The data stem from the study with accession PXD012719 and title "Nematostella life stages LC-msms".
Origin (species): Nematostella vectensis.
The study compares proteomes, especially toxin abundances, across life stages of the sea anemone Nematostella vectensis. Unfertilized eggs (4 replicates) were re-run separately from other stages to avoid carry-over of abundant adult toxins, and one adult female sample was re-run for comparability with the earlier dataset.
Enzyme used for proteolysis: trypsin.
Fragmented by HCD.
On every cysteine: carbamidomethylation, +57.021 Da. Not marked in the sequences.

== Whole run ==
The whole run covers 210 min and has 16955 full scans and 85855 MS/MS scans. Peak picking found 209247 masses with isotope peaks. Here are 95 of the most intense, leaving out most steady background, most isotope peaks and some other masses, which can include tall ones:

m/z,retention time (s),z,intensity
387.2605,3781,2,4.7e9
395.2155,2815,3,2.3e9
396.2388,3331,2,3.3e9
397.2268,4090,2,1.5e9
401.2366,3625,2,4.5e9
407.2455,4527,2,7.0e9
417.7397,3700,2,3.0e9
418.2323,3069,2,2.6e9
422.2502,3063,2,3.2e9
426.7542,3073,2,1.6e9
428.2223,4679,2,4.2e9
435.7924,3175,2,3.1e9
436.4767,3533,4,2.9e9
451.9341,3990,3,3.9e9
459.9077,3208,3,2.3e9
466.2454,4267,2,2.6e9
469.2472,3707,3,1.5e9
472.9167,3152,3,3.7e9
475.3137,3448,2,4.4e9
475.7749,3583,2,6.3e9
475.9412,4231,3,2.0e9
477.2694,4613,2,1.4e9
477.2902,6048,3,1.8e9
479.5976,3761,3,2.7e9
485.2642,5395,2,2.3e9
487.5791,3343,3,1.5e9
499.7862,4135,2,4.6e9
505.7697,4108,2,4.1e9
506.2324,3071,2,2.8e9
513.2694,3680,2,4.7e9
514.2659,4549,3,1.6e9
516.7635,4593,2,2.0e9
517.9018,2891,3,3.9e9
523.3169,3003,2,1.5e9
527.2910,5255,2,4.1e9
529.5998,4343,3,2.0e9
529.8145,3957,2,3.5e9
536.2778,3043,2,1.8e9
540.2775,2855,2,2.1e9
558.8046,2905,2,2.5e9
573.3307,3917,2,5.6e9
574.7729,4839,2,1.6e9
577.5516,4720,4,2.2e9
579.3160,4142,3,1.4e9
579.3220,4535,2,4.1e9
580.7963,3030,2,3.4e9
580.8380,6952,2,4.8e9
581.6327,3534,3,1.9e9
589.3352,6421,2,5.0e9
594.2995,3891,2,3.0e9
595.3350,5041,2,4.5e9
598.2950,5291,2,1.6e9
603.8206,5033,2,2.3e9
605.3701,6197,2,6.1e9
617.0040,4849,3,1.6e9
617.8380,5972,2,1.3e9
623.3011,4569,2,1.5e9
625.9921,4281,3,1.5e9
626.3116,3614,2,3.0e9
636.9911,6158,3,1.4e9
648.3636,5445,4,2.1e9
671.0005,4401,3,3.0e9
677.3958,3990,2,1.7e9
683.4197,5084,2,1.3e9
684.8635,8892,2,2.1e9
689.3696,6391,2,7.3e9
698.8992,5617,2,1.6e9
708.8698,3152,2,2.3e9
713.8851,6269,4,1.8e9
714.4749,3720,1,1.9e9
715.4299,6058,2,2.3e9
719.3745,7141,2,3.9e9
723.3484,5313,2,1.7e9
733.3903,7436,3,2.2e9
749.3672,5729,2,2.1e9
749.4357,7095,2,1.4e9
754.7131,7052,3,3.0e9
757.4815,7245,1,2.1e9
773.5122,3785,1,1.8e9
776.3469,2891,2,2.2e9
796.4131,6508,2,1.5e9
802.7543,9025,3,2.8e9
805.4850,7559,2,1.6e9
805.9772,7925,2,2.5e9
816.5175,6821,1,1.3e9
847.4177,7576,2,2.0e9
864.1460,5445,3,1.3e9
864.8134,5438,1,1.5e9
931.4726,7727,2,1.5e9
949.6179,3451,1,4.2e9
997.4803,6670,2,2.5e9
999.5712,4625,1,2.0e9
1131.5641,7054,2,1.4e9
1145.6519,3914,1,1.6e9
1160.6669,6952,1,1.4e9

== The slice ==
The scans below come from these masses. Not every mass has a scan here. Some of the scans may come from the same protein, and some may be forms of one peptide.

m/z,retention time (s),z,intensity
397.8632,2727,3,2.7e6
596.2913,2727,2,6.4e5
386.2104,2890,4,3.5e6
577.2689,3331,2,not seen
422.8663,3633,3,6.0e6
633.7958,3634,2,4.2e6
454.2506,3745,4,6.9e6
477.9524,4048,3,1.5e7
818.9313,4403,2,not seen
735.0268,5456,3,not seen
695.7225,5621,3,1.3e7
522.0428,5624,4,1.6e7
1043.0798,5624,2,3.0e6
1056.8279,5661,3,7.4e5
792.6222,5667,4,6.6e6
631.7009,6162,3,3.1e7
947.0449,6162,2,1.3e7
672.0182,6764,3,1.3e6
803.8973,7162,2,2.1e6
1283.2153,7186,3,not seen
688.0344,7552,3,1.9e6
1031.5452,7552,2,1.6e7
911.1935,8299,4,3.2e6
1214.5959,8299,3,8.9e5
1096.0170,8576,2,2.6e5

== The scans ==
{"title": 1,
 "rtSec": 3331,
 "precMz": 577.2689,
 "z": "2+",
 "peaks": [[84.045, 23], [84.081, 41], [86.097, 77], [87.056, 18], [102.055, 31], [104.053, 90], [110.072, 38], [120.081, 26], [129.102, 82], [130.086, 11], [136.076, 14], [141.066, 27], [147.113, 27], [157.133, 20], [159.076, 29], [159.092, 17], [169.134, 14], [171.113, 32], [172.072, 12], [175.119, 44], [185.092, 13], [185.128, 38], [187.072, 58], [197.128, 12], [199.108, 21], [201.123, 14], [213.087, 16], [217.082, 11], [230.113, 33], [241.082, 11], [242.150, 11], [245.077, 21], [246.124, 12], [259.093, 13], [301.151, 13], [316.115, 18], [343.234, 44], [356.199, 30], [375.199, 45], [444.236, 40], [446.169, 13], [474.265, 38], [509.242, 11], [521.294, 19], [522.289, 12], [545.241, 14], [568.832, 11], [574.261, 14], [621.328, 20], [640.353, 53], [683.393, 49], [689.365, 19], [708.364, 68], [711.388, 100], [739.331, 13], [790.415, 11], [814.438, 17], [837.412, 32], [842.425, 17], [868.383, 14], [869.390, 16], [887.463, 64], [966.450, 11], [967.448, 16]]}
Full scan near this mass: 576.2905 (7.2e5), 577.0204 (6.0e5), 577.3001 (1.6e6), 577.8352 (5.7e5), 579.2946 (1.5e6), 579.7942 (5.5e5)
Peak assignments:
- y1 +R, 175.12
- y3 +AE, 375.20
- y4 +V, 474.27
- y5 +F, 621.33
- y6 +S, 708.36
- y7 +E, 837.41
- y8 +E, 966.45
- b2 +AD, 187.07
- b3 +E, 316.12
- a2, 159.08
- immonium E-H2O, 84.05
- immonium E, 102.06
- immonium F, 120.08
- y8 M+1, 967.45
Call: ADEESFVAER at M+1
Confidence in the match: probable, 90%
From: Clathrin light chain (NEMVEDRAFT_v1g175828, A7SZR4)

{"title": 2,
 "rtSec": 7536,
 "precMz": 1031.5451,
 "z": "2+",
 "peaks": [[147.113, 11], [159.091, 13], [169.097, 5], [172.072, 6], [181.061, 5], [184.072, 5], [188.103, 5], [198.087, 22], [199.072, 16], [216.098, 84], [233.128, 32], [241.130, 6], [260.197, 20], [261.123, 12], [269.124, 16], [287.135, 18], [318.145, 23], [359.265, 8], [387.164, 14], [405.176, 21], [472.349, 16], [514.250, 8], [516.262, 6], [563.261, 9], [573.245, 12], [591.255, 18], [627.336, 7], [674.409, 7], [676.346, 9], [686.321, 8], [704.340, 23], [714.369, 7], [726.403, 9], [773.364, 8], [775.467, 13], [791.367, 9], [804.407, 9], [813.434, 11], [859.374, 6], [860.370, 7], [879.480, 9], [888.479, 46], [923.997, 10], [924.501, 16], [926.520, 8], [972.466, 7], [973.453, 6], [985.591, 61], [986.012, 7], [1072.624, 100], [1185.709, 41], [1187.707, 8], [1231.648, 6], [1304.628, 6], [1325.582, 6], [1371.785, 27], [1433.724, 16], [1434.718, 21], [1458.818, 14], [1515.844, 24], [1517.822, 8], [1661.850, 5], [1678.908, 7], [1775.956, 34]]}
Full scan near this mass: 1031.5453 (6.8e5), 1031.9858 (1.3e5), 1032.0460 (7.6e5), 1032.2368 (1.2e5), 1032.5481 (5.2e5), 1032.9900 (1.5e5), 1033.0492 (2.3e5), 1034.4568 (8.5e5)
Peak assignments:
- y1 +K, 147.11
- y2 +I, 260.20
- y3 +V, 359.27
- y4 +L, 472.35
- y6 +SD, 674.41
- y9 +PIT, 985.59
- y10 +S, 1072.62
- y11 +I, 1185.71
- y12 +W, 1371.79
- y13 +S, 1458.82
- y14 +G, 1515.84
- y15 +Y, 1678.91
- y16 +P, 1775.96
- y16(2+), 888.48
- y17(2+) +A, 924.00
- b2 +NT, 216.10
- b3 +A, 287.14
- y16-H2O(2+), 879.48
- b2-H2O, 198.09
- b2-NH3, 199.07
- b3-H2O, 269.12
- b8-H2O, 859.37
- b9-H2O, 972.47
- a2, 188.10
- AP internal, 169.10
- PY-CO internal, 233.13
- PY internal, 261.12
- PYG internal, 318.15
- PYGS internal, 405.18
- PITSD internal, 514.25
- PYGSW internal, 591.26
- PITSDL internal, 627.34
- PYGSWI internal, 704.34
- immonium W, 159.09
- y17(2+) M+1, 924.50
Call: NTAPYGSWISPITSDLVIK
Confidence in the match: confident, 99%
From: Peptidase S9 prolyl oligopeptidase catalytic domain-containing protein (NEMVEDRAFT_v1g163628, A7RWV1)

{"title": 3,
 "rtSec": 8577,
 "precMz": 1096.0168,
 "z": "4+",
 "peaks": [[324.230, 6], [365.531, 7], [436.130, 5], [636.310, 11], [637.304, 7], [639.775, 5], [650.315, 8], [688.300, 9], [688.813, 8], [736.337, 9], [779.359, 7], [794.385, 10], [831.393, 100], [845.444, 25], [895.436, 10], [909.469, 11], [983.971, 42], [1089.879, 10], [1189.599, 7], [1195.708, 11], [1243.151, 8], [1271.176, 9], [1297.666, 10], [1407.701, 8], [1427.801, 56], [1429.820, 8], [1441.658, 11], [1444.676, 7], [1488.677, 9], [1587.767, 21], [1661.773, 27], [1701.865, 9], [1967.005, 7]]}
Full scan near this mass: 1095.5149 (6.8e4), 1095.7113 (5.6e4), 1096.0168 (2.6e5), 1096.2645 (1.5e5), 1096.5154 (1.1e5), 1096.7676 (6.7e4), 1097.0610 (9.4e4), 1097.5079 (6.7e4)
Peak assignments:
- y8, 895.44
- y15, 1661.77
- y15(2+), 831.39
- b12(2+), 688.30
- b13 +L, 1488.68
- b14 +V, 1587.77
- b14(2+), 794.39
- b13-NH3(2+), 736.34
- PPNQAQ internal, 636.31
Call: SPIYHLDGFNCALVIFQGDEDEVVPPNQAQMMFDAVNAK at M+1
Confidence in the match: possible, 60%
Also possible: other (possible, 40%)
From: Peptidase S9 prolyl oligopeptidase catalytic domain-containing protein (NEMVEDRAFT_v1g163628, A7RWV1), if the peptide is right

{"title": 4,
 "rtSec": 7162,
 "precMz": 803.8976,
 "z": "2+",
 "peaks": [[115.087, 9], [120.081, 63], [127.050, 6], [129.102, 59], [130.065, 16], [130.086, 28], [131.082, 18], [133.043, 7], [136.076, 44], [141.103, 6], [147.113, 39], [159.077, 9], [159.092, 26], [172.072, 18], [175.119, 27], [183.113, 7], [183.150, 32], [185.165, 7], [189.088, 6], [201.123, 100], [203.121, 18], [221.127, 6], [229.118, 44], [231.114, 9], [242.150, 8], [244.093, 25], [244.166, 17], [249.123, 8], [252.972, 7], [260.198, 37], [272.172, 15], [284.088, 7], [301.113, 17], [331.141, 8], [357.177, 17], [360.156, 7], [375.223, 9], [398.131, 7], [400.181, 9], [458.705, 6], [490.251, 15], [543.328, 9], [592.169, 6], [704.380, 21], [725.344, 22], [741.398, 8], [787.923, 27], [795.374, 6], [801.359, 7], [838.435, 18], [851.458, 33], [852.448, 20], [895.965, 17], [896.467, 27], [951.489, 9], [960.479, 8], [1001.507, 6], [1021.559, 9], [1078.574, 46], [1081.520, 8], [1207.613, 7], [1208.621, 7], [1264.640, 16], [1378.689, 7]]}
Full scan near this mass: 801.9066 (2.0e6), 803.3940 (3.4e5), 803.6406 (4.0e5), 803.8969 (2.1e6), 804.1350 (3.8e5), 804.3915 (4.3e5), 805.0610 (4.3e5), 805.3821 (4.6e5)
Peak assignments:
- y1 +K, 147.11
- y2 +L, 260.20
- y3 +D, 375.22
- y4 +D, 490.25
- y6 +TL, 704.38
- y7 +F, 851.46
- y9 +GI, 1021.56
- y10 +G, 1078.57
- y11 +E, 1207.61
- y12 +G, 1264.64
- y13 +N, 1378.69
- b2 +DI, 229.12
- b4 +NG, 400.18
- y1-H2O, 129.10
- y1-NH3, 130.09
- a2, 201.12
- precursor-NH3(2+), 795.37
- NG internal, 172.07
- FT-CO internal, 221.13
- FT-H2O internal, 231.11
- GEG internal, 244.09
- FT internal, 249.12
- NGE internal, 301.11
- EGGI internal, 357.18
- immonium F, 120.08
- y11 M+1, 1208.62
Call: DINGEGGIFTLDDLK
Confidence in the match: probable, 90%
From: Gamma-glutamyltransferase (NEMVEDRAFT_v1g100407, A7S179)

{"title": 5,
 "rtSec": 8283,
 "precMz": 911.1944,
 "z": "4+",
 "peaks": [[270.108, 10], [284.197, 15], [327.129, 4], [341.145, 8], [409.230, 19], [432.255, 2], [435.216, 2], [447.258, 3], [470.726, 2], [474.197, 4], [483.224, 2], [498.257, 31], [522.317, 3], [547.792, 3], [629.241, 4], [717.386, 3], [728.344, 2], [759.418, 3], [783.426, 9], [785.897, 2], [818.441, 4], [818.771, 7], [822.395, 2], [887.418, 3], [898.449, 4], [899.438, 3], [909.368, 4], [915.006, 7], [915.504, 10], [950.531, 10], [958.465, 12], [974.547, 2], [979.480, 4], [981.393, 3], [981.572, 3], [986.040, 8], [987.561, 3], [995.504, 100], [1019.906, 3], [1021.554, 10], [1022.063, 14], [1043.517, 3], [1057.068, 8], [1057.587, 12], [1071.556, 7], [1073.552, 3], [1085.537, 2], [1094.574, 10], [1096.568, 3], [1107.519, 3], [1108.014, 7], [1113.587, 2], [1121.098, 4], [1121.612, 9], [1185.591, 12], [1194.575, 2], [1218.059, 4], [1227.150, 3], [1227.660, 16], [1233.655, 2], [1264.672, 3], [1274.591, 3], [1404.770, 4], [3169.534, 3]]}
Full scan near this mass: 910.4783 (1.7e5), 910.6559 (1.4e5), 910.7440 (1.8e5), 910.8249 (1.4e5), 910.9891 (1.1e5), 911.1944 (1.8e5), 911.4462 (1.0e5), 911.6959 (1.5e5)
Peak assignments:
- y3 +PHR, 409.23
- y4 +L, 522.32
- y6 +NF, 783.43
- y7 +D, 898.45
- y8 +P, 995.50
- y8(2+), 498.26
- y9 +V, 1094.57
- y9(2+), 547.79
- y11 +GL, 1264.67
- b3 +LGI, 284.20
- b19(2+), 1108.01
- b21(2+) +YG, 1218.06
- b22(2+) +L, 1274.59
- PDN internal, 327.13
- GIIY internal, 447.26
- PDNF internal, 474.20
Call: LGIIYN[Deamidated]DQLADSMNHWVNEYGLVPDNFLPHR
Confidence in the match: unlikely, 25%
Also possible: LGIIYNDQLADSMN[Deamidated]HWVNEYGLVPDNFLPHR (unlikely, 20%); LGIIYNDQLADSMNHWVN[Deamidated]EYGLVPDNFLPHR (unlikely, 15%); LGIIYNDQ[Deamidated]LADSMNHWVNEYGLVPDNFLPHR (unlikely, 15%); other (unlikely, 25%)
Same sequence; the site is what is uncertain.
From: Gamma-glutamyltransferase (NEMVEDRAFT_v1g100407, A7S179), if the peptide is right

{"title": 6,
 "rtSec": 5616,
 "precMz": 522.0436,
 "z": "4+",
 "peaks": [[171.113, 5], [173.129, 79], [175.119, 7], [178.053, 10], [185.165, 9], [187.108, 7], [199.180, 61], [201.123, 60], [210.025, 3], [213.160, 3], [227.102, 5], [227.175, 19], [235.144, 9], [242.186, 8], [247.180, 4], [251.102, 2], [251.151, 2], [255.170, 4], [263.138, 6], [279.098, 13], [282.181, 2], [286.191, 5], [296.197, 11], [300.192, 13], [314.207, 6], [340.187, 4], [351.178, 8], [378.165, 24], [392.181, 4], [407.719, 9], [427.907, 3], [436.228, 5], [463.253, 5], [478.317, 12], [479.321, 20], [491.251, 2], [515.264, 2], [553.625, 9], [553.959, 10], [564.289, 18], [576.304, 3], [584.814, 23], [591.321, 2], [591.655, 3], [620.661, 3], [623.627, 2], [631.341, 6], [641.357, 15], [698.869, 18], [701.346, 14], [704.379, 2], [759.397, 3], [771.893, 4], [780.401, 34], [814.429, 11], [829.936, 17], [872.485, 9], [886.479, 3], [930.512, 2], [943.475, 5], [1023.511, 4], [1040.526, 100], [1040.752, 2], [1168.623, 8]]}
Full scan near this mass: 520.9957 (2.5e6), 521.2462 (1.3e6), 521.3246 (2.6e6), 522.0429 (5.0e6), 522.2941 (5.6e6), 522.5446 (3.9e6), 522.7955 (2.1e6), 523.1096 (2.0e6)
Peak assignments:
- y1 +R, 175.12
- y3 +NF, 436.23
- y4 +Q, 564.29
- y5 +H, 701.35
- y5(2+), 351.18
- y6 +L, 814.43
- y6(2+), 407.72
- y7 +E, 943.48
- y8 +P, 1040.53
- y9 +K, 1168.62
- y9(2+), 584.81
- y10(2+) +I, 641.36
- y10(3+), 427.91
- y11(2+) +D, 698.87
- y12(2+) +Y, 780.40
- y13(2+) +V, 829.94
- y13(3+), 553.63
- y14(2+) +L, 886.48
- y14(3+), 591.32
- b2 +LL, 227.18
- b3 +S, 314.21
- y9-NH3(2+), 576.30
- y12-NH3(2+), 771.89
- b3-H2O, 296.20
- a2, 199.18
- LS-CO internal, 173.13
- LV-CO internal, 185.17
- LS internal, 201.12
- LV internal, 213.16
- PE internal, 227.10
- VY-CO internal, 235.14
- IK internal, 242.19
- YD-CO internal, 251.10
- LH internal, 251.15
- VY internal, 263.14
- YD internal, 279.10
- SLV-H2O internal, 282.18
- SLV internal, 300.19
- PEL internal, 340.19
- VYD internal, 378.17
- YDI internal, 392.18
- SLVY internal, 463.25
- LVYD internal, 491.25
- y13(3+) M+1, 553.96
- y14(3+) M+1, 591.66
Call: LLSLVYDIKPELHQNFR
Confidence in the match: confident, 99%
From: V-type proton ATPase subunit G (NEMVEDRAFT_v1g191954, A7SP62)

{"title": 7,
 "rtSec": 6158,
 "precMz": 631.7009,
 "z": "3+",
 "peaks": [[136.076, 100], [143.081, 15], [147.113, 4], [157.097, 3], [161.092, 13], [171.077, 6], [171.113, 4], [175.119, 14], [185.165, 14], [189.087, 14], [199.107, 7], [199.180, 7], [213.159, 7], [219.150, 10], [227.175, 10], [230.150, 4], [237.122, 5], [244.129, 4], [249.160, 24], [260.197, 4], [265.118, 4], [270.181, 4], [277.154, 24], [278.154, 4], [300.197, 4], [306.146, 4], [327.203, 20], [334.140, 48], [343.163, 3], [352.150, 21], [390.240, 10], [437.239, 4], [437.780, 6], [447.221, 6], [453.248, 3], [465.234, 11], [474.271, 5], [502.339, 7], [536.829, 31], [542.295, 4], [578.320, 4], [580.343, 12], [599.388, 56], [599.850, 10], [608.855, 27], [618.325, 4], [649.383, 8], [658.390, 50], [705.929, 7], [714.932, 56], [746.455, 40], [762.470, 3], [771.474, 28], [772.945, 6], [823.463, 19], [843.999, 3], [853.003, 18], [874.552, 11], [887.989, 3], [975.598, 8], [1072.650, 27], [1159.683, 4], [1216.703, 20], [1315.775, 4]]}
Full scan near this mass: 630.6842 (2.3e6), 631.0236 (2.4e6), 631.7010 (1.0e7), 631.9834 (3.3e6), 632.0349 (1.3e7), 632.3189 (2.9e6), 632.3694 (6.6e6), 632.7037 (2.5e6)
Peak assignments:
- y1 +R, 175.12
- y4 +TLI, 502.34
- y5 +P, 599.39
- y5(2+), 300.20
- y6 +F, 746.46
- y7 +K, 874.55
- y7(2+), 437.78
- y8 +T, 975.60
- y9 +P, 1072.65
- y9(2+), 536.83
- y10 +S, 1159.68
- y10(2+), 580.34
- y11 +G, 1216.70
- y11(2+), 608.86
- y12 +V, 1315.78
- y12(2+), 658.39
- y13(2+) +L, 714.93
- y14(2+) +L, 771.47
- y15(2+) +Y, 853.00
- b2 +ST, 189.09
- b3 +Y, 352.15
- b4 +L, 465.23
- b5 +L, 578.32
- y11-H2O(2+), 599.85
- y12-H2O(2+), 649.38
- y13-H2O(2+), 705.93
- y14-H2O(2+), 762.47
- y15-H2O(2+), 844.00
- b2-H2O, 171.08
- b3-H2O, 334.14
- b4-H2O, 447.22
- a2, 161.09
- a4, 437.24
- VG internal, 157.10
- PT-CO internal, 171.11
- LV-CO internal, 185.17
- PT internal, 199.11
- LL-CO internal, 199.18
- LV internal, 213.16
- LL internal, 227.18
- TK internal, 230.15
- TY-CO internal, 237.12
- VGS internal, 244.13
- YL-CO internal, 249.16
- TY internal, 265.12
- LVG internal, 270.18
- YL internal, 277.15
- PTK internal, 327.20
- GSPT internal, 343.16
- YLL internal, 390.24
- PTKF internal, 474.27
- immonium Y, 136.08
Call: STYLLVGSPTKFPTLIR
Confidence in the match: confident, 99%
From: Peptidase S9 prolyl oligopeptidase catalytic domain-containing protein (NEMVEDRAFT_v1g163628, A7RWV1)

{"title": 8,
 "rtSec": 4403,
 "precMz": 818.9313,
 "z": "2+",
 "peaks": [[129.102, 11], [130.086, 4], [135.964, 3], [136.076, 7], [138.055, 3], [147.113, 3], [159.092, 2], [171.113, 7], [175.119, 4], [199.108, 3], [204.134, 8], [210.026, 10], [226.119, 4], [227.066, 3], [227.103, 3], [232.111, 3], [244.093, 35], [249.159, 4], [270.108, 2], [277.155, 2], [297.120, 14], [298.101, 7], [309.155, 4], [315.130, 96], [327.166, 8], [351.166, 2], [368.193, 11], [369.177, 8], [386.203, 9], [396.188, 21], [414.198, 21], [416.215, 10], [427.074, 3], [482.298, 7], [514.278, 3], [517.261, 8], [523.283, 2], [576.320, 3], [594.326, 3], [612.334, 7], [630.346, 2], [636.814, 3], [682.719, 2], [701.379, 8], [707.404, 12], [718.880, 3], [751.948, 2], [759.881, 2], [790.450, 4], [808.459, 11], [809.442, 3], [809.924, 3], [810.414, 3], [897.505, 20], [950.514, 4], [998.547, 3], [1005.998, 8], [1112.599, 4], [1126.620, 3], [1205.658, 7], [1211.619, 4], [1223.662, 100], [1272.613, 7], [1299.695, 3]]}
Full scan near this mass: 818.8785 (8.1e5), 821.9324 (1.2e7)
Peak assignments:
- y1 +K, 147.11
- y2 +G, 204.13
- y4 +PD, 416.22
- y5 +T, 517.26
- y6 +I, 630.35
- y7 +A, 701.38
- y9 +PV, 897.51
- y10 +T, 998.55
- y13 +PGA, 1223.66
- y13(2+), 612.33
- b2 +QD, 244.09
- b3 +A, 315.13
- b4 +V, 414.20
- y1-H2O, 129.10
- y1-NH3, 130.09
- y13-H2O, 1205.66
- b2-NH3, 227.07
- b3-H2O, 297.12
- b3-NH3, 298.10
- b4-H2O, 396.19
- a4, 386.20
- precursor-H2O(2+), 809.92
- precursor-NH3(2+), 810.41
- AV internal, 171.11
- TP internal, 199.11
- PGA internal, 226.12
- PDG internal, 270.11
- PGAT internal, 327.17
- PVAIT internal, 482.30
- PGATPV internal, 523.28
Call: QDAVPGATPVAITPDGK
Confidence in the match: confident, 99%
From: Peptidase S9 prolyl oligopeptidase catalytic domain-containing protein (NEMVEDRAFT_v1g163628, A7RWV1)

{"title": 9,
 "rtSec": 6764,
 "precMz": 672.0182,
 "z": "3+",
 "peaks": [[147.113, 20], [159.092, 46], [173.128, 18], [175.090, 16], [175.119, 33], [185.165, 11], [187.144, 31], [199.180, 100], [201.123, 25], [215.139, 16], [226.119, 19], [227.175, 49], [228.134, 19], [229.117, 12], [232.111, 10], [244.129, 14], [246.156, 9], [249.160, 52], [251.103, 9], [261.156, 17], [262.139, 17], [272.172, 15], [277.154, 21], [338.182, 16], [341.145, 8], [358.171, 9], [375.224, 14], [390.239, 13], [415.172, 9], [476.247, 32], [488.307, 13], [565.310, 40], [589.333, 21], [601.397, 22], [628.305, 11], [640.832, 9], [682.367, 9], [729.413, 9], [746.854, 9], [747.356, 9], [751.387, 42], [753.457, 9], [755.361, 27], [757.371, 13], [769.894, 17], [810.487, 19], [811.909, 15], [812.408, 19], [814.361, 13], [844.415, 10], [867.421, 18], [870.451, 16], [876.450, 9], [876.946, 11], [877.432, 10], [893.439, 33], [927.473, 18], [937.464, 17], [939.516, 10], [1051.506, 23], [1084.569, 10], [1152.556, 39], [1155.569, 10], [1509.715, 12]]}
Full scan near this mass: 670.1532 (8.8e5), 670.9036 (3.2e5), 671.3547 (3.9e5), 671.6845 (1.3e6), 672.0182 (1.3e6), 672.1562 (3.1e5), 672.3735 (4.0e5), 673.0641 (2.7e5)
Peak assignments:
- y1 +R, 175.12
- y2 +Y, 338.18
- y4 +NL, 565.31
- y5 +W, 751.39
- y6 +W, 937.46
- y7 +N, 1051.51
- y8 +T, 1152.56
- y9(2+) +K, 640.83
- y11 +ND, 1509.72
- y11(2+), 755.36
- y12(2+) +I, 811.91
- y13(2+) +Y, 893.44
- b2 +LL, 227.18
- b3 +Y, 390.24
- y11-NH3(2+), 746.85
- a2, 199.18
- IN internal, 228.13
- DK internal, 244.13
- LY-CO internal, 249.16
- LY internal, 277.15
- NDK internal, 358.17
- immonium W, 159.09
- y11-NH3(2+) M+1, 747.36
- y12(2+) M+1, 812.41
Call: LLYINDKTNWWNLYR at M+2
Confidence in the match: confident, 99%
From: Peptidase S9 prolyl oligopeptidase catalytic domain-containing protein (NEMVEDRAFT_v1g163628, A7RWV1)

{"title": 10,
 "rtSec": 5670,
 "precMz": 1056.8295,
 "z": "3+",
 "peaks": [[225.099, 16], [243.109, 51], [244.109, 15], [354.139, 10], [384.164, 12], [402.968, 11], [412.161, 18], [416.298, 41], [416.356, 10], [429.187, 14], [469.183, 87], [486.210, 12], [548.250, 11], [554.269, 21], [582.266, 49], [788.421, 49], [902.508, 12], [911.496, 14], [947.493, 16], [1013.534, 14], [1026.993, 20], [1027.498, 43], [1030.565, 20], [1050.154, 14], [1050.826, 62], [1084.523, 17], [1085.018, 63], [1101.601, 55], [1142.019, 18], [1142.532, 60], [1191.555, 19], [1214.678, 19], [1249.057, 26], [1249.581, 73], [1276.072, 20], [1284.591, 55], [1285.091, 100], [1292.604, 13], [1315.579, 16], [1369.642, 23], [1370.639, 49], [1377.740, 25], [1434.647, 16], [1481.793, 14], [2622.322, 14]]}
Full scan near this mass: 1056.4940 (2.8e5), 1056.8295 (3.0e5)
Peak assignments:
- y3 +IKR, 416.30
- y7, 788.42
- y9 +NK, 1030.57
- y10 +A, 1101.60
- y11 +L, 1214.68
- y12 +Y, 1377.74
- y18(2+), 1026.99
- y19(2+) +D, 1084.52
- y20(2+) +D, 1142.02
- y21(2+) +V, 1191.56
- y22(2+) +D, 1249.06
- y23(2+) +A, 1284.59
- y25(2+) +GI, 1369.64
- b2 +QN, 243.11
- b3 +W, 429.19
- b4 +G, 486.21
- y9-NH3, 1013.53
- y23-NH3(2+), 1276.07
- b2-H2O, 225.10
- b3-NH3, 412.16
- b4-NH3, 469.18
- b5-NH3, 582.27
- precursor-H2O(3+), 1050.15
- WG internal, 244.11
- y18(2+) M+1, 1027.50
- y19(2+) M+1, 1085.02
- y23(2+) M+1, 1285.09
Call: QNWGIADVDDCCNGALYLANKGEADIKR at M+2
Confidence in the match: confident, 99%
From: Peptidase S9 prolyl oligopeptidase catalytic domain-containing protein (NEMVEDRAFT_v1g163628, A7RWV1)

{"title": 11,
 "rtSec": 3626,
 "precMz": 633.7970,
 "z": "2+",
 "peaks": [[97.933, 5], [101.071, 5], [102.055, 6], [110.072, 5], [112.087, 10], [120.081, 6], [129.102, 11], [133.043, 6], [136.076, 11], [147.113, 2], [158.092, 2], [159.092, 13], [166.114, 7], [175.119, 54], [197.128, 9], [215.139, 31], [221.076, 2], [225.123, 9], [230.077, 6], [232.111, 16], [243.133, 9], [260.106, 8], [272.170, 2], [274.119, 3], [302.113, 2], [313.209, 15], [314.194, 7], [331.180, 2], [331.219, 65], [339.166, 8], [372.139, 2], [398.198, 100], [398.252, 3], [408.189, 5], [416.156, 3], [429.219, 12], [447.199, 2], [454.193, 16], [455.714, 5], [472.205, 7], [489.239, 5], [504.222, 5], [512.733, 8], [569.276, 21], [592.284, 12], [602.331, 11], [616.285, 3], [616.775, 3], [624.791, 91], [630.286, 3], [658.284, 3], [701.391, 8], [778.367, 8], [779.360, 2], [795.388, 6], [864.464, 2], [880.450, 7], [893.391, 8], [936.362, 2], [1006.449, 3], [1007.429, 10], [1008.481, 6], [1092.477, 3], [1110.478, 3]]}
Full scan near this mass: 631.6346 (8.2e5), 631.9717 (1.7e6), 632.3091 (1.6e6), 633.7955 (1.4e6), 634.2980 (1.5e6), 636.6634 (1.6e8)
Peak assignments:
- y1 +R, 175.12
- y2 +R, 331.22
- y5 +WYD, 795.39
- y5(2+), 398.20
- y6(2+) +D, 455.71
- y7(2+) +N, 512.73
- y8(2+) +L, 569.28
- b2 +EL, 243.13
- b4 +ND, 472.21
- b5 +W, 658.28
- b7 +YD, 936.36
- b8 +R, 1092.48
- y1-NH3, 158.09
- y2-H2O, 313.21
- y2-NH3, 314.19
- y3-NH3, 429.22
- y4-NH3, 592.28
- y5-NH3, 778.37
- y6-NH3, 893.39
- y6-NH3(2+), 447.20
- y7-H2O, 1006.45
- y7-NH3, 1007.43
- y7-NH3(2+), 504.22
- b2-H2O, 225.12
- b3-H2O, 339.17
- b4-H2O, 454.19
- a1, 102.06
- a2, 215.14
- a5, 630.29
- precursor-H2O(2+), 624.79
- ND internal, 230.08
- DW-CO internal, 274.12
- DW internal, 302.11
- NDW internal, 416.16
- immonium R-NH3, 112.09
- immonium Y, 136.08
- immonium W, 159.09
Call: ELNDWYDRR
Confidence in the match: confident, 99%
From: Clathrin light chain (NEMVEDRAFT_v1g175828, A7SZR4)

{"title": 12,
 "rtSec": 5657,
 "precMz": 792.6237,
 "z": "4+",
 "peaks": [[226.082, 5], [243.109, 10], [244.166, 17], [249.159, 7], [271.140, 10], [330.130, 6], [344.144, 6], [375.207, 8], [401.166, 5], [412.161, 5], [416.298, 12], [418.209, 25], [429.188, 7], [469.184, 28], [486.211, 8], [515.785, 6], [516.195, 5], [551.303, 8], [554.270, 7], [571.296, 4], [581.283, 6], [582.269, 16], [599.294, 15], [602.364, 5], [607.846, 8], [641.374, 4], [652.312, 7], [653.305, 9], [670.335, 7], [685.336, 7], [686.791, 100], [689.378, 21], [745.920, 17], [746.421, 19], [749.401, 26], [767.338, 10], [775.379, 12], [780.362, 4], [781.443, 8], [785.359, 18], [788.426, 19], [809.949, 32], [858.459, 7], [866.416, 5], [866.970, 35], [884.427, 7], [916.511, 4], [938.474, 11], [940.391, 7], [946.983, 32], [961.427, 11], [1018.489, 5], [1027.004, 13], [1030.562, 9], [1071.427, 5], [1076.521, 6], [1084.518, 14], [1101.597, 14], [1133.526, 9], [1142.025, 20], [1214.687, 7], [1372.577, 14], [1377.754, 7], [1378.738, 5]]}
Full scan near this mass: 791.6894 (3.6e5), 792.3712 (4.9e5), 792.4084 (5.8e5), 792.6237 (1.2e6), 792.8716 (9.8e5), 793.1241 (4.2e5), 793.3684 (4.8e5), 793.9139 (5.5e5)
Peak assignments:
- y3 +IKR, 416.30
- y5 +AD, 602.36
- y7 +GE, 788.43
- y8 +K, 916.51
- y9 +N, 1030.56
- y9(2+), 515.79
- y10 +A, 1101.60
- y10(2+), 551.30
- y11 +L, 1214.69
- y11(2+), 607.85
- y12 +Y, 1377.75
- y12(2+), 689.38
- y13(2+) +L, 745.92
- y14(2+) +A, 781.44
- y15(2+) +G, 809.95
- y16(2+) +N, 866.97
- y17(2+) +C, 946.98
- y18(2+) +C, 1027.00
- y19(2+) +D, 1084.52
- y20(2+) +D, 1142.03
- b2 +QN, 243.11
- b3 +W, 429.19
- b4 +G, 486.21
- b5 +I, 599.29
- b6 +A, 670.34
- b7 +D, 785.36
- b8 +V, 884.43
- y16-NH3(2+), 858.46
- y17-NH3(2+), 938.47
- y18-NH3(2+), 1018.49
- y20-NH3(2+), 1133.53
- b2-NH3, 226.08
- b3-NH3, 412.16
- b4-NH3, 469.18
- b5-H2O, 581.28
- b5-NH3, 582.27
- b6-NH3, 653.31
- b7-H2O, 767.34
- b8-H2O, 866.42
- a5, 571.30
- DVD internal, 330.13
- ADVD internal, 401.17
- y13(2+) M+1, 746.42
Call: QNWGIADVDDCCNGALYLANKGEADIKR at M+1
Confidence in the match: confident, 99%
From: Peptidase S9 prolyl oligopeptidase catalytic domain-containing protein (NEMVEDRAFT_v1g163628, A7RWV1)

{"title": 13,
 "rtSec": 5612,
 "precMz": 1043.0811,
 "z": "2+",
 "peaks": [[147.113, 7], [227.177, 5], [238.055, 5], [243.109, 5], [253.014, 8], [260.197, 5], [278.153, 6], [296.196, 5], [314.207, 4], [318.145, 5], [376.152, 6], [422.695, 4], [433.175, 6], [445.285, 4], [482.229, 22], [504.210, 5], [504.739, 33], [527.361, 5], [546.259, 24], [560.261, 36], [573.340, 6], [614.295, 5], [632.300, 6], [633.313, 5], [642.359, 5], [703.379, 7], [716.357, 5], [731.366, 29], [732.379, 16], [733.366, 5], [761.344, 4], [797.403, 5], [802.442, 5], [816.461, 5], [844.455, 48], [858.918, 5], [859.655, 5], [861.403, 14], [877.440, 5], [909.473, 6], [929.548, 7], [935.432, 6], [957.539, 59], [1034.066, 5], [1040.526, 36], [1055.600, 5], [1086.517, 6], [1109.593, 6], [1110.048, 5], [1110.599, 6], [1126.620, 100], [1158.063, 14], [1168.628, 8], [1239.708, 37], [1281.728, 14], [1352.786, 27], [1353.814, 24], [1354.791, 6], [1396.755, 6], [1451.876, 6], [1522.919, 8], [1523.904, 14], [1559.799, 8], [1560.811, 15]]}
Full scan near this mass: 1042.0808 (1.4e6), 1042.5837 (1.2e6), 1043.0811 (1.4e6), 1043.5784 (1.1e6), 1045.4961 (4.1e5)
The same neutral mass as scan 6, in a different charge state and at about the same time. Recurring here: that scan's b2, b3, y8 and y9.
Peak assignments:
- y8, 1040.53
- y9 +K, 1168.63
- y10 +I, 1281.73
- y11 +D, 1396.76
- y12 +Y, 1559.80
- b2 +LL, 227.18
- b3 +S, 314.21
- y6-NH3, 797.40
- b3-H2O, 296.20
- b14-H2O(2+), 816.46
- precursor-H2O(2+), 1034.07
Call: LLSLVYDIKPELHQNFR
Confidence in the match: probable, 90%
From: V-type proton ATPase subunit G (NEMVEDRAFT_v1g191954, A7SP62)

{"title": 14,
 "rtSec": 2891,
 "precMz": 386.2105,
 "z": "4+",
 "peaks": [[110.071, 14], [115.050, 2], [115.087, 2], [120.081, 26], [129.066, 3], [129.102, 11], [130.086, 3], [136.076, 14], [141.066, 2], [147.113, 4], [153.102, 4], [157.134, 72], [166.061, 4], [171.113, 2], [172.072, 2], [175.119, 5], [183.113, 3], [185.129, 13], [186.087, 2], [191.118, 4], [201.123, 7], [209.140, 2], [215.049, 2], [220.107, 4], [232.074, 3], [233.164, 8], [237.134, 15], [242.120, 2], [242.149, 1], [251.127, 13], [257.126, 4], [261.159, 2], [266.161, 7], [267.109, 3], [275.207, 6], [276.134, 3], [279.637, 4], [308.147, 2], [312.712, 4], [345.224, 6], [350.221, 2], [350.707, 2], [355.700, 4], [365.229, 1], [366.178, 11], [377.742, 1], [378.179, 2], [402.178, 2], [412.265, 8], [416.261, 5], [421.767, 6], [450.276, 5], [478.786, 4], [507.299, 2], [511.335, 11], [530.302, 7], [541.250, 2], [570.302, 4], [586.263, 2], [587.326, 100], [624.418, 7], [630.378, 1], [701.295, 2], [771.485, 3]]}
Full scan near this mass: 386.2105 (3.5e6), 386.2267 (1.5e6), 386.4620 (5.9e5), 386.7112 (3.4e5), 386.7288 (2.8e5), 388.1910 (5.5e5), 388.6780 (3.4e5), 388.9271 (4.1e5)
Peak assignments:
- y1 +K, 147.11
- y2 +K, 275.21
- y3 +H, 412.27
- y4 +V, 511.34
- y5 +L, 624.42
- y5(2+), 312.71
- y6 +F, 771.49
- y7(2+) +A, 421.77
- y8(2+) +G, 450.28
- y9(2+) +G, 478.79
- y10(2+) +G, 507.30
- b2 +VH, 237.13
- b3 +E, 366.18
- b5 +YG, 586.26
- y1-H2O, 129.10
- y1-NH3, 130.09
- a2, 209.14
- GGG internal, 172.07
- GGA internal, 186.09
- GAF internal, 276.13
- LVH internal, 350.22
- VHK internal, 365.23
- immonium H, 110.07
- immonium F, 120.08
- immonium Y, 136.08
Call: VHEYGGGAFLVHKK
Confidence in the match: confident, 99%
From: Peptidase S9 prolyl oligopeptidase catalytic domain-containing protein (NEMVEDRAFT_v1g163628, A7RWV1)

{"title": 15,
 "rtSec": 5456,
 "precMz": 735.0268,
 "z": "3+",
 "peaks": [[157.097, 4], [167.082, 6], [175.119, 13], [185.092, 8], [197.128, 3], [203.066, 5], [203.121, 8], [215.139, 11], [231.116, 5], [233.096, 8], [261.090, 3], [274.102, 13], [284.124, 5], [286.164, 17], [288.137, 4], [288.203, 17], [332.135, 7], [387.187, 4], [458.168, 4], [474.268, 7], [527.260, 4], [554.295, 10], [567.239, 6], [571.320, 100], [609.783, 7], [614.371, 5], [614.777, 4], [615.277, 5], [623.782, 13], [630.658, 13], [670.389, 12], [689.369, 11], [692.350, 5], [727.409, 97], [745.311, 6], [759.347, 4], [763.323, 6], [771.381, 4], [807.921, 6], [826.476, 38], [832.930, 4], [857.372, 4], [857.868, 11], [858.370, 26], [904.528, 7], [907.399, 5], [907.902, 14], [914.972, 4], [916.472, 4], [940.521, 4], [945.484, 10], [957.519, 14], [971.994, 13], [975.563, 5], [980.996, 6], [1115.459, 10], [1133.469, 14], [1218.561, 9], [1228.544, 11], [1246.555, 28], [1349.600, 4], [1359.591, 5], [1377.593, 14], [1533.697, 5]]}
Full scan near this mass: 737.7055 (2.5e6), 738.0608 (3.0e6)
Peak assignments:
- y1 +R, 175.12
- y2 +L, 288.20
- y4 +GE, 474.27
- y5 +P, 571.32
- y5(2+), 286.16
- y6 +V, 670.39
- y7 +G, 727.41
- y8 +V, 826.48
- y9 +M, 957.52
- y17(2+), 914.97
- y18(2+) +N, 971.99
- b2 +EM, 261.09
- b6, 763.32
- b10, 1133.47
- b10(2+), 567.24
- b11 +L, 1246.56
- b11(2+), 623.78
- b12 +M, 1377.59
- b14 +VG, 1533.70
- y5-NH3, 554.30
- b4-H2O, 458.17
- b6-H2O, 745.31
- b10-H2O, 1115.46
- b11-H2O, 1228.54
- b11-H2O(2+), 614.78
- b12-H2O, 1359.59
- a2, 233.10
- a11, 1218.56
- a12, 1349.60
- VG internal, 157.10
- PS-H2O internal, 167.08
- PS internal, 185.09
- VP internal, 197.13
- MV-CO internal, 203.12
- MV internal, 231.12
- SEG internal, 274.10
- PGE internal, 284.12
- MVG internal, 288.14
- SEGL internal, 387.19
- PSEGLM internal, 615.28
Call: EMNTMRPSEGLMVGVPGELR
Confidence in the match: confident, 99%
From: Gamma-glutamyltransferase (NEMVEDRAFT_v1g100407, A7S179)

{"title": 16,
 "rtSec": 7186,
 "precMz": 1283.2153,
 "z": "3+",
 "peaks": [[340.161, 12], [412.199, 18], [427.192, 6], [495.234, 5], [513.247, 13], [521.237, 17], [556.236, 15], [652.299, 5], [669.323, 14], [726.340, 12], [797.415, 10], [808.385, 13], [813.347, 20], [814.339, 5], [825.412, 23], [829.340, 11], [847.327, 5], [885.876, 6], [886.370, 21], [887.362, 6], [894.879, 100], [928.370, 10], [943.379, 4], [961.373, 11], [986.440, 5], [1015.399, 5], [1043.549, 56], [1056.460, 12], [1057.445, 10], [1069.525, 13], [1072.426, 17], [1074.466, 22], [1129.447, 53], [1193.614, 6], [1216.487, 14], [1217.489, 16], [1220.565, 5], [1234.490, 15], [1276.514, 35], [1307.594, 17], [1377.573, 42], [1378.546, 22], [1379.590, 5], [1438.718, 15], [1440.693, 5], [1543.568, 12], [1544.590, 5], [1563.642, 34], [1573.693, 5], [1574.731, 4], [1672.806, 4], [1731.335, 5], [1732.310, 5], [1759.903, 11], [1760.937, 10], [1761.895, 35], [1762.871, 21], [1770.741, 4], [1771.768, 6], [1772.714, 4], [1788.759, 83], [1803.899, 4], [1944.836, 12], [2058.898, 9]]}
Peak assignments:
- y4, 521.24
- y6 +YE, 813.35
- y7 +D, 928.37
- y8 +S, 1015.40
- y9 +G, 1072.43
- y10 +G, 1129.45
- y11 +F, 1276.51
- y12 +T, 1377.57
- y13 +W, 1563.64
- y15 +PQ, 1788.76
- y15(2+), 894.88
- y17 +GV, 1944.84
- b8, 847.33
- b9 +N, 961.37
- b10 +L, 1074.47
- b11 +C, 1234.49
- b19, 2058.90
- y15-H2O, 1770.74
- y15-H2O(2+), 885.88
- y15-NH3(2+), 886.37
- b9-H2O, 943.38
- b10-H2O, 1056.46
- b10-NH3, 1057.45
- b11-H2O, 1216.49
- b16-NH3, 1772.71
- PQN internal, 340.16
- PQW internal, 412.20
- PQNS internal, 427.19
- PQWT internal, 513.25
- PQNSE internal, 556.24
- PQNSEI internal, 669.32
- b11-H2O M+1, 1217.49
Call: LEDDGSETNLCPQNSEIGVPQWTFGGSDYECDVK at M+1
Confidence in the match: possible, 60%
Also possible: LEDDGSETNLCPQN[Deamidated]SEIGVPQWTFGGSDYECDVK (unlikely, 25%); LEDDGSETNLCPQ[Deamidated]NSEIGVPQWTFGGSDYECDVK (unlikely, 5%)
Either deamidation, or the instrument picked a heavier isotope.
From: Peptidase S9 prolyl oligopeptidase catalytic domain-containing protein (NEMVEDRAFT_v1g163628, A7RWV1)

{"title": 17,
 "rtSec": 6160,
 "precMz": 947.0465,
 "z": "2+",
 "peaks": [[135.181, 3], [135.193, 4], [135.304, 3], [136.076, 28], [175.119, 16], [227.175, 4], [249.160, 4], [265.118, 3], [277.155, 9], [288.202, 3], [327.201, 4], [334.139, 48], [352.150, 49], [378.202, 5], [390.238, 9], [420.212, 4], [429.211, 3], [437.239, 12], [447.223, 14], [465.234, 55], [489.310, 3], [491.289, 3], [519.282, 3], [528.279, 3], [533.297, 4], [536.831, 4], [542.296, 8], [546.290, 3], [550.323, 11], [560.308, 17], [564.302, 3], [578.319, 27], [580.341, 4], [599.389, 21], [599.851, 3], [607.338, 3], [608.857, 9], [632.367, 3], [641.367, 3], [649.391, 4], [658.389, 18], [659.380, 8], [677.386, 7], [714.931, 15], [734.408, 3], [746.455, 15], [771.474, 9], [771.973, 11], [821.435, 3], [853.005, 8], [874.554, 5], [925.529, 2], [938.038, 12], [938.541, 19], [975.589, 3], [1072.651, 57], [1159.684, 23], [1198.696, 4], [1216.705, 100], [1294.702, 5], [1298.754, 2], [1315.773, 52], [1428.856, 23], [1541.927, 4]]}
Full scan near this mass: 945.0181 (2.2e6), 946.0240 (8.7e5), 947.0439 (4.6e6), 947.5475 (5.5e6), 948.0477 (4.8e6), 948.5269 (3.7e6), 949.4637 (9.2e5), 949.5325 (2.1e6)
The same neutral mass as scan 7, in a different charge state and at about the same time. Recurring here: that scan's y10(2+), y11, y11(2+), y12, y12(2+), y13(2+), y14(2+) and y15(2+).
Peak assignments:
- y1 +R, 175.12
- y2 +I, 288.20
- y5 +PTL, 599.39
- y6 +F, 746.46
- y7 +K, 874.55
- y8 +T, 975.59
- y9 +P, 1072.65
- y9(2+), 536.83
- y10 +S, 1159.68
- y10(2+), 580.34
- y11 +G, 1216.71
- y11(2+), 608.86
- y12 +V, 1315.77
- y12(2+), 658.39
- y13 +L, 1428.86
- y13(2+), 714.93
- y14 +L, 1541.93
- y14(2+), 771.47
- y15(2+) +Y, 853.01
- b3 +STY, 352.15
- b4 +L, 465.23
- b5 +L, 578.32
- b6 +V, 677.39
- b7 +G, 734.41
- b8 +S, 821.44
- b12, 1294.70
- y11-H2O, 1198.70
- y11-H2O(2+), 599.85
- y12-NH3, 1298.75
- y12-H2O(2+), 649.39
- b3-H2O, 334.14
- b4-H2O, 447.22
- b5-H2O, 560.31
- b6-H2O, 659.38
- a4, 437.24
- a5, 550.32
- precursor-H2O(2+), 938.04
- LL internal, 227.18
- YL-CO internal, 249.16
- TY internal, 265.12
- YL internal, 277.16
- PTK internal, 327.20
- TYL internal, 378.20
- YLL internal, 390.24
- YLLV internal, 489.31
- TYLL internal, 491.29
- immonium Y, 136.08
- y14(2+) M+1, 771.97
- precursor-H2O(2+) M+1, 938.54
Call: STYLLVGSPTKFPTLIR
Confidence in the match: confident, 99%
From: Peptidase S9 prolyl oligopeptidase catalytic domain-containing protein (NEMVEDRAFT_v1g163628, A7RWV1)

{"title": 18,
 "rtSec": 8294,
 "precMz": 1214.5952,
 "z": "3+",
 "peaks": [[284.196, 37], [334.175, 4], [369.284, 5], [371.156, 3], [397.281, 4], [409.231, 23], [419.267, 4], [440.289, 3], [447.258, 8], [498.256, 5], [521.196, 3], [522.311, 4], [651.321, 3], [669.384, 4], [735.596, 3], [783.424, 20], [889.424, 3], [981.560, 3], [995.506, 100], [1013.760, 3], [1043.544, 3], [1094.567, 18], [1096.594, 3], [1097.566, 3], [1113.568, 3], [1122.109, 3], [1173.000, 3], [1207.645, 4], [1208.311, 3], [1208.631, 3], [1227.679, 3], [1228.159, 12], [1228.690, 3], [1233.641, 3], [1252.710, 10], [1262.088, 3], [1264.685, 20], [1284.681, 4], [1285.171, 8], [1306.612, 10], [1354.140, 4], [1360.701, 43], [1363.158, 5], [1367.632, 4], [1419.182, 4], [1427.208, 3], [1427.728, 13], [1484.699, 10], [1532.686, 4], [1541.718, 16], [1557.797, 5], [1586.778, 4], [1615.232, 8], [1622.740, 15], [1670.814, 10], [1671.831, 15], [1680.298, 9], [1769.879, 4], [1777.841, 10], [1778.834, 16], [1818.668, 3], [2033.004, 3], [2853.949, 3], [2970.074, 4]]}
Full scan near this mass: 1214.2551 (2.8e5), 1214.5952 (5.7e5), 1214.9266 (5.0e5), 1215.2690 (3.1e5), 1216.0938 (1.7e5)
Peak assignments:
- y3 +PHR, 409.23
- y4 +L, 522.31
- y5 +F, 669.38
- y6 +N, 783.42
- y8 +PD, 995.51
- y8(2+), 498.26
- y9 +V, 1094.57
- y10 +L, 1207.65
- y11 +G, 1264.69
- y12 +Y, 1427.73
- y14 +NE, 1670.81
- y15 +V, 1769.88
- y22(2+), 1306.61
- y23(2+) +L, 1363.16
- y25(2+) +DQ, 1484.70
- y26(2+) +N, 1541.72
- b3 +LGI, 284.20
- b4 +I, 397.28
- y21-H2O(2+), 1262.09
- y23-H2O(2+), 1354.14
- b14-NH3, 1532.69
- a4, 369.28
- YGL internal, 334.18
- GIIY internal, 447.26
- YNDQ internal, 521.20
- y14 M+1, 1671.83
Call: LGIIYNDQLADSMN[Deamidated]HWVNEYGLVPDNFLPHR
Confidence in the match: likely, 70%
Also possible: other (unlikely, 30%)
From: Gamma-glutamyltransferase (NEMVEDRAFT_v1g100407, A7S179), if the peptide is right

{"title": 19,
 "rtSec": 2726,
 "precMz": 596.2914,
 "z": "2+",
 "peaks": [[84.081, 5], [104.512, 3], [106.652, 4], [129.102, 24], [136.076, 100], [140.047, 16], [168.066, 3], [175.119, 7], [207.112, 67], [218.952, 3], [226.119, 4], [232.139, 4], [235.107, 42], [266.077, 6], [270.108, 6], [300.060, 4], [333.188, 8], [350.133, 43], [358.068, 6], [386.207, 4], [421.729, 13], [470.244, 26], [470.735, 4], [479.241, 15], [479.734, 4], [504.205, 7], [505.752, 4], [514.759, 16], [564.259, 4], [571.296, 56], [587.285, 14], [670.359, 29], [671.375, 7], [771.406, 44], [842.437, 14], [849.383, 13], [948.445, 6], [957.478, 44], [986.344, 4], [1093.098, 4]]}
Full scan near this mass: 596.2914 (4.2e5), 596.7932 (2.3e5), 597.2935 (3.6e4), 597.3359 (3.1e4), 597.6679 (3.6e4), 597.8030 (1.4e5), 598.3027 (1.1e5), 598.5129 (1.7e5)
Peak assignments:
- y1 +R, 175.12
- y2 +G, 232.14
- y3 +T, 333.19
- y4 +H, 470.24
- y5 +T, 571.30
- y6 +V, 670.36
- y7 +T, 771.41
- y7(2+), 386.21
- y8 +A, 842.44
- y8(2+), 421.73
- y9 +D, 957.48
- y9(2+), 479.24
- y10(2+) +A, 514.76
- b2 +YA, 235.11
- b3 +D, 350.13
- y9-NH3(2+), 470.74
- y10-H2O(2+), 505.75
- b5-H2O, 504.21
- a2, 207.11
- precursor-H2O(2+), 587.29
- immonium Y, 136.08
Call: YADATVTHTGR
Confidence in the match: confident, 99%
From: Peptidase S9 prolyl oligopeptidase catalytic domain-containing protein (NEMVEDRAFT_v1g163628, A7RWV1)

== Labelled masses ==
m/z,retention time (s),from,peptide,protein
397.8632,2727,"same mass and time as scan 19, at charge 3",YADATVTHTGR,Peptidase S9 prolyl oligopeptidase catalytic domain-containing protein (A7RWV1)
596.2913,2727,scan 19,YADATVTHTGR,Peptidase S9 prolyl oligopeptidase catalytic domain-containing protein (A7RWV1)
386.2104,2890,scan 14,VHEYGGGAFLVHKK,Peptidase S9 prolyl oligopeptidase catalytic domain-containing protein (A7RWV1)
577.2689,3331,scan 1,ADEESFVAER at M+1,Clathrin light chain (A7SZR4)
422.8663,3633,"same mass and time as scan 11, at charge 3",ELNDWYDRR,Clathrin light chain (A7SZR4)
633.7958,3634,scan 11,ELNDWYDRR,Clathrin light chain (A7SZR4)
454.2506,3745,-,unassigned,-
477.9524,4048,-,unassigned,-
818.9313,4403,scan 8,QDAVPGATPVAITPDGK,Peptidase S9 prolyl oligopeptidase catalytic domain-containing protein (A7RWV1)
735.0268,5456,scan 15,EMNTMRPSEGLMVGVPGELR,Gamma-glutamyltransferase (A7S179)
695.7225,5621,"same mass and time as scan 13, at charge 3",LLSLVYDIKPELHQNFR,V-type proton ATPase subunit G (A7SP62)
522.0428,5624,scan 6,LLSLVYDIKPELHQNFR,V-type proton ATPase subunit G (A7SP62)
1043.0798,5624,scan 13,LLSLVYDIKPELHQNFR,V-type proton ATPase subunit G (A7SP62)
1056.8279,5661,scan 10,QNWGIADVDDCCNGALYLANKGEADIKR at M+2,Peptidase S9 prolyl oligopeptidase catalytic domain-containing protein (A7RWV1)
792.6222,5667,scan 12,QNWGIADVDDCCNGALYLANKGEADIKR at M+1,Peptidase S9 prolyl oligopeptidase catalytic domain-containing protein (A7RWV1)
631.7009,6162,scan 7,STYLLVGSPTKFPTLIR,Peptidase S9 prolyl oligopeptidase catalytic domain-containing protein (A7RWV1)
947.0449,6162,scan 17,STYLLVGSPTKFPTLIR,Peptidase S9 prolyl oligopeptidase catalytic domain-containing protein (A7RWV1)
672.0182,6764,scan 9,LLYINDKTNWWNLYR at M+2,Peptidase S9 prolyl oligopeptidase catalytic domain-containing protein (A7RWV1)
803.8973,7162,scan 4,DINGEGGIFTLDDLK,Gamma-glutamyltransferase (A7S179)
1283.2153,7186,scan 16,LEDDGSETNLCPQNSEIGVPQWTFGGSDYECDVK at M+1 (uncertain),Peptidase S9 prolyl oligopeptidase catalytic domain-containing protein (A7RWV1)
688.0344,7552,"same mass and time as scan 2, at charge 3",NTAPYGSWISPITSDLVIK,Peptidase S9 prolyl oligopeptidase catalytic domain-containing protein (A7RWV1)
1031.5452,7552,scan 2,NTAPYGSWISPITSDLVIK,Peptidase S9 prolyl oligopeptidase catalytic domain-containing protein (A7RWV1)
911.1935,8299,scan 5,LGIIYN[Deamidated]DQLADSMNHWVNEYGLVPDNFLPHR (only a guess),"Gamma-glutamyltransferase (A7S179), if the peptide is right"
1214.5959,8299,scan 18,LGIIYNDQLADSMN[Deamidated]HWVNEYGLVPDNFLPHR (uncertain),"Gamma-glutamyltransferase (A7S179), if the peptide is right"
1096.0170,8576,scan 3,SPIYHLDGFNCALVIFQGDEDEVVPPNQAQMMFDAVNAK at M+1 (uncertain),"Peptidase S9 prolyl oligopeptidase catalytic domain-containing protein (A7RWV1), if the peptide is right"

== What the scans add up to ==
- Scans 1 and 11: 2 peptides of Clathrin light chain (NEMVEDRAFT_v1g175828, A7SZR4). These scans cover residues 120-128 and 141-150 of its 198 residues.
- Scans 2, 7, 8, 9, 10, 12, 14, 16, 17 and 19: 8 peptides of Peptidase S9 prolyl oligopeptidase catalytic domain-containing protein (NEMVEDRAFT_v1g163628, A7RWV1). These scans cover residues 7-25, 82-95, 110-126, 130-140, 250-298, 341-357 and 470-497 of its 656 residues. Scan 3 may belong here too.
- Scans 4 and 15: 2 peptides of Gamma-glutamyltransferase (NEMVEDRAFT_v1g100407, A7S179). These scans cover residues 112-131 and 233-247 of its 561 residues. Scans 5 and 18 may belong here too.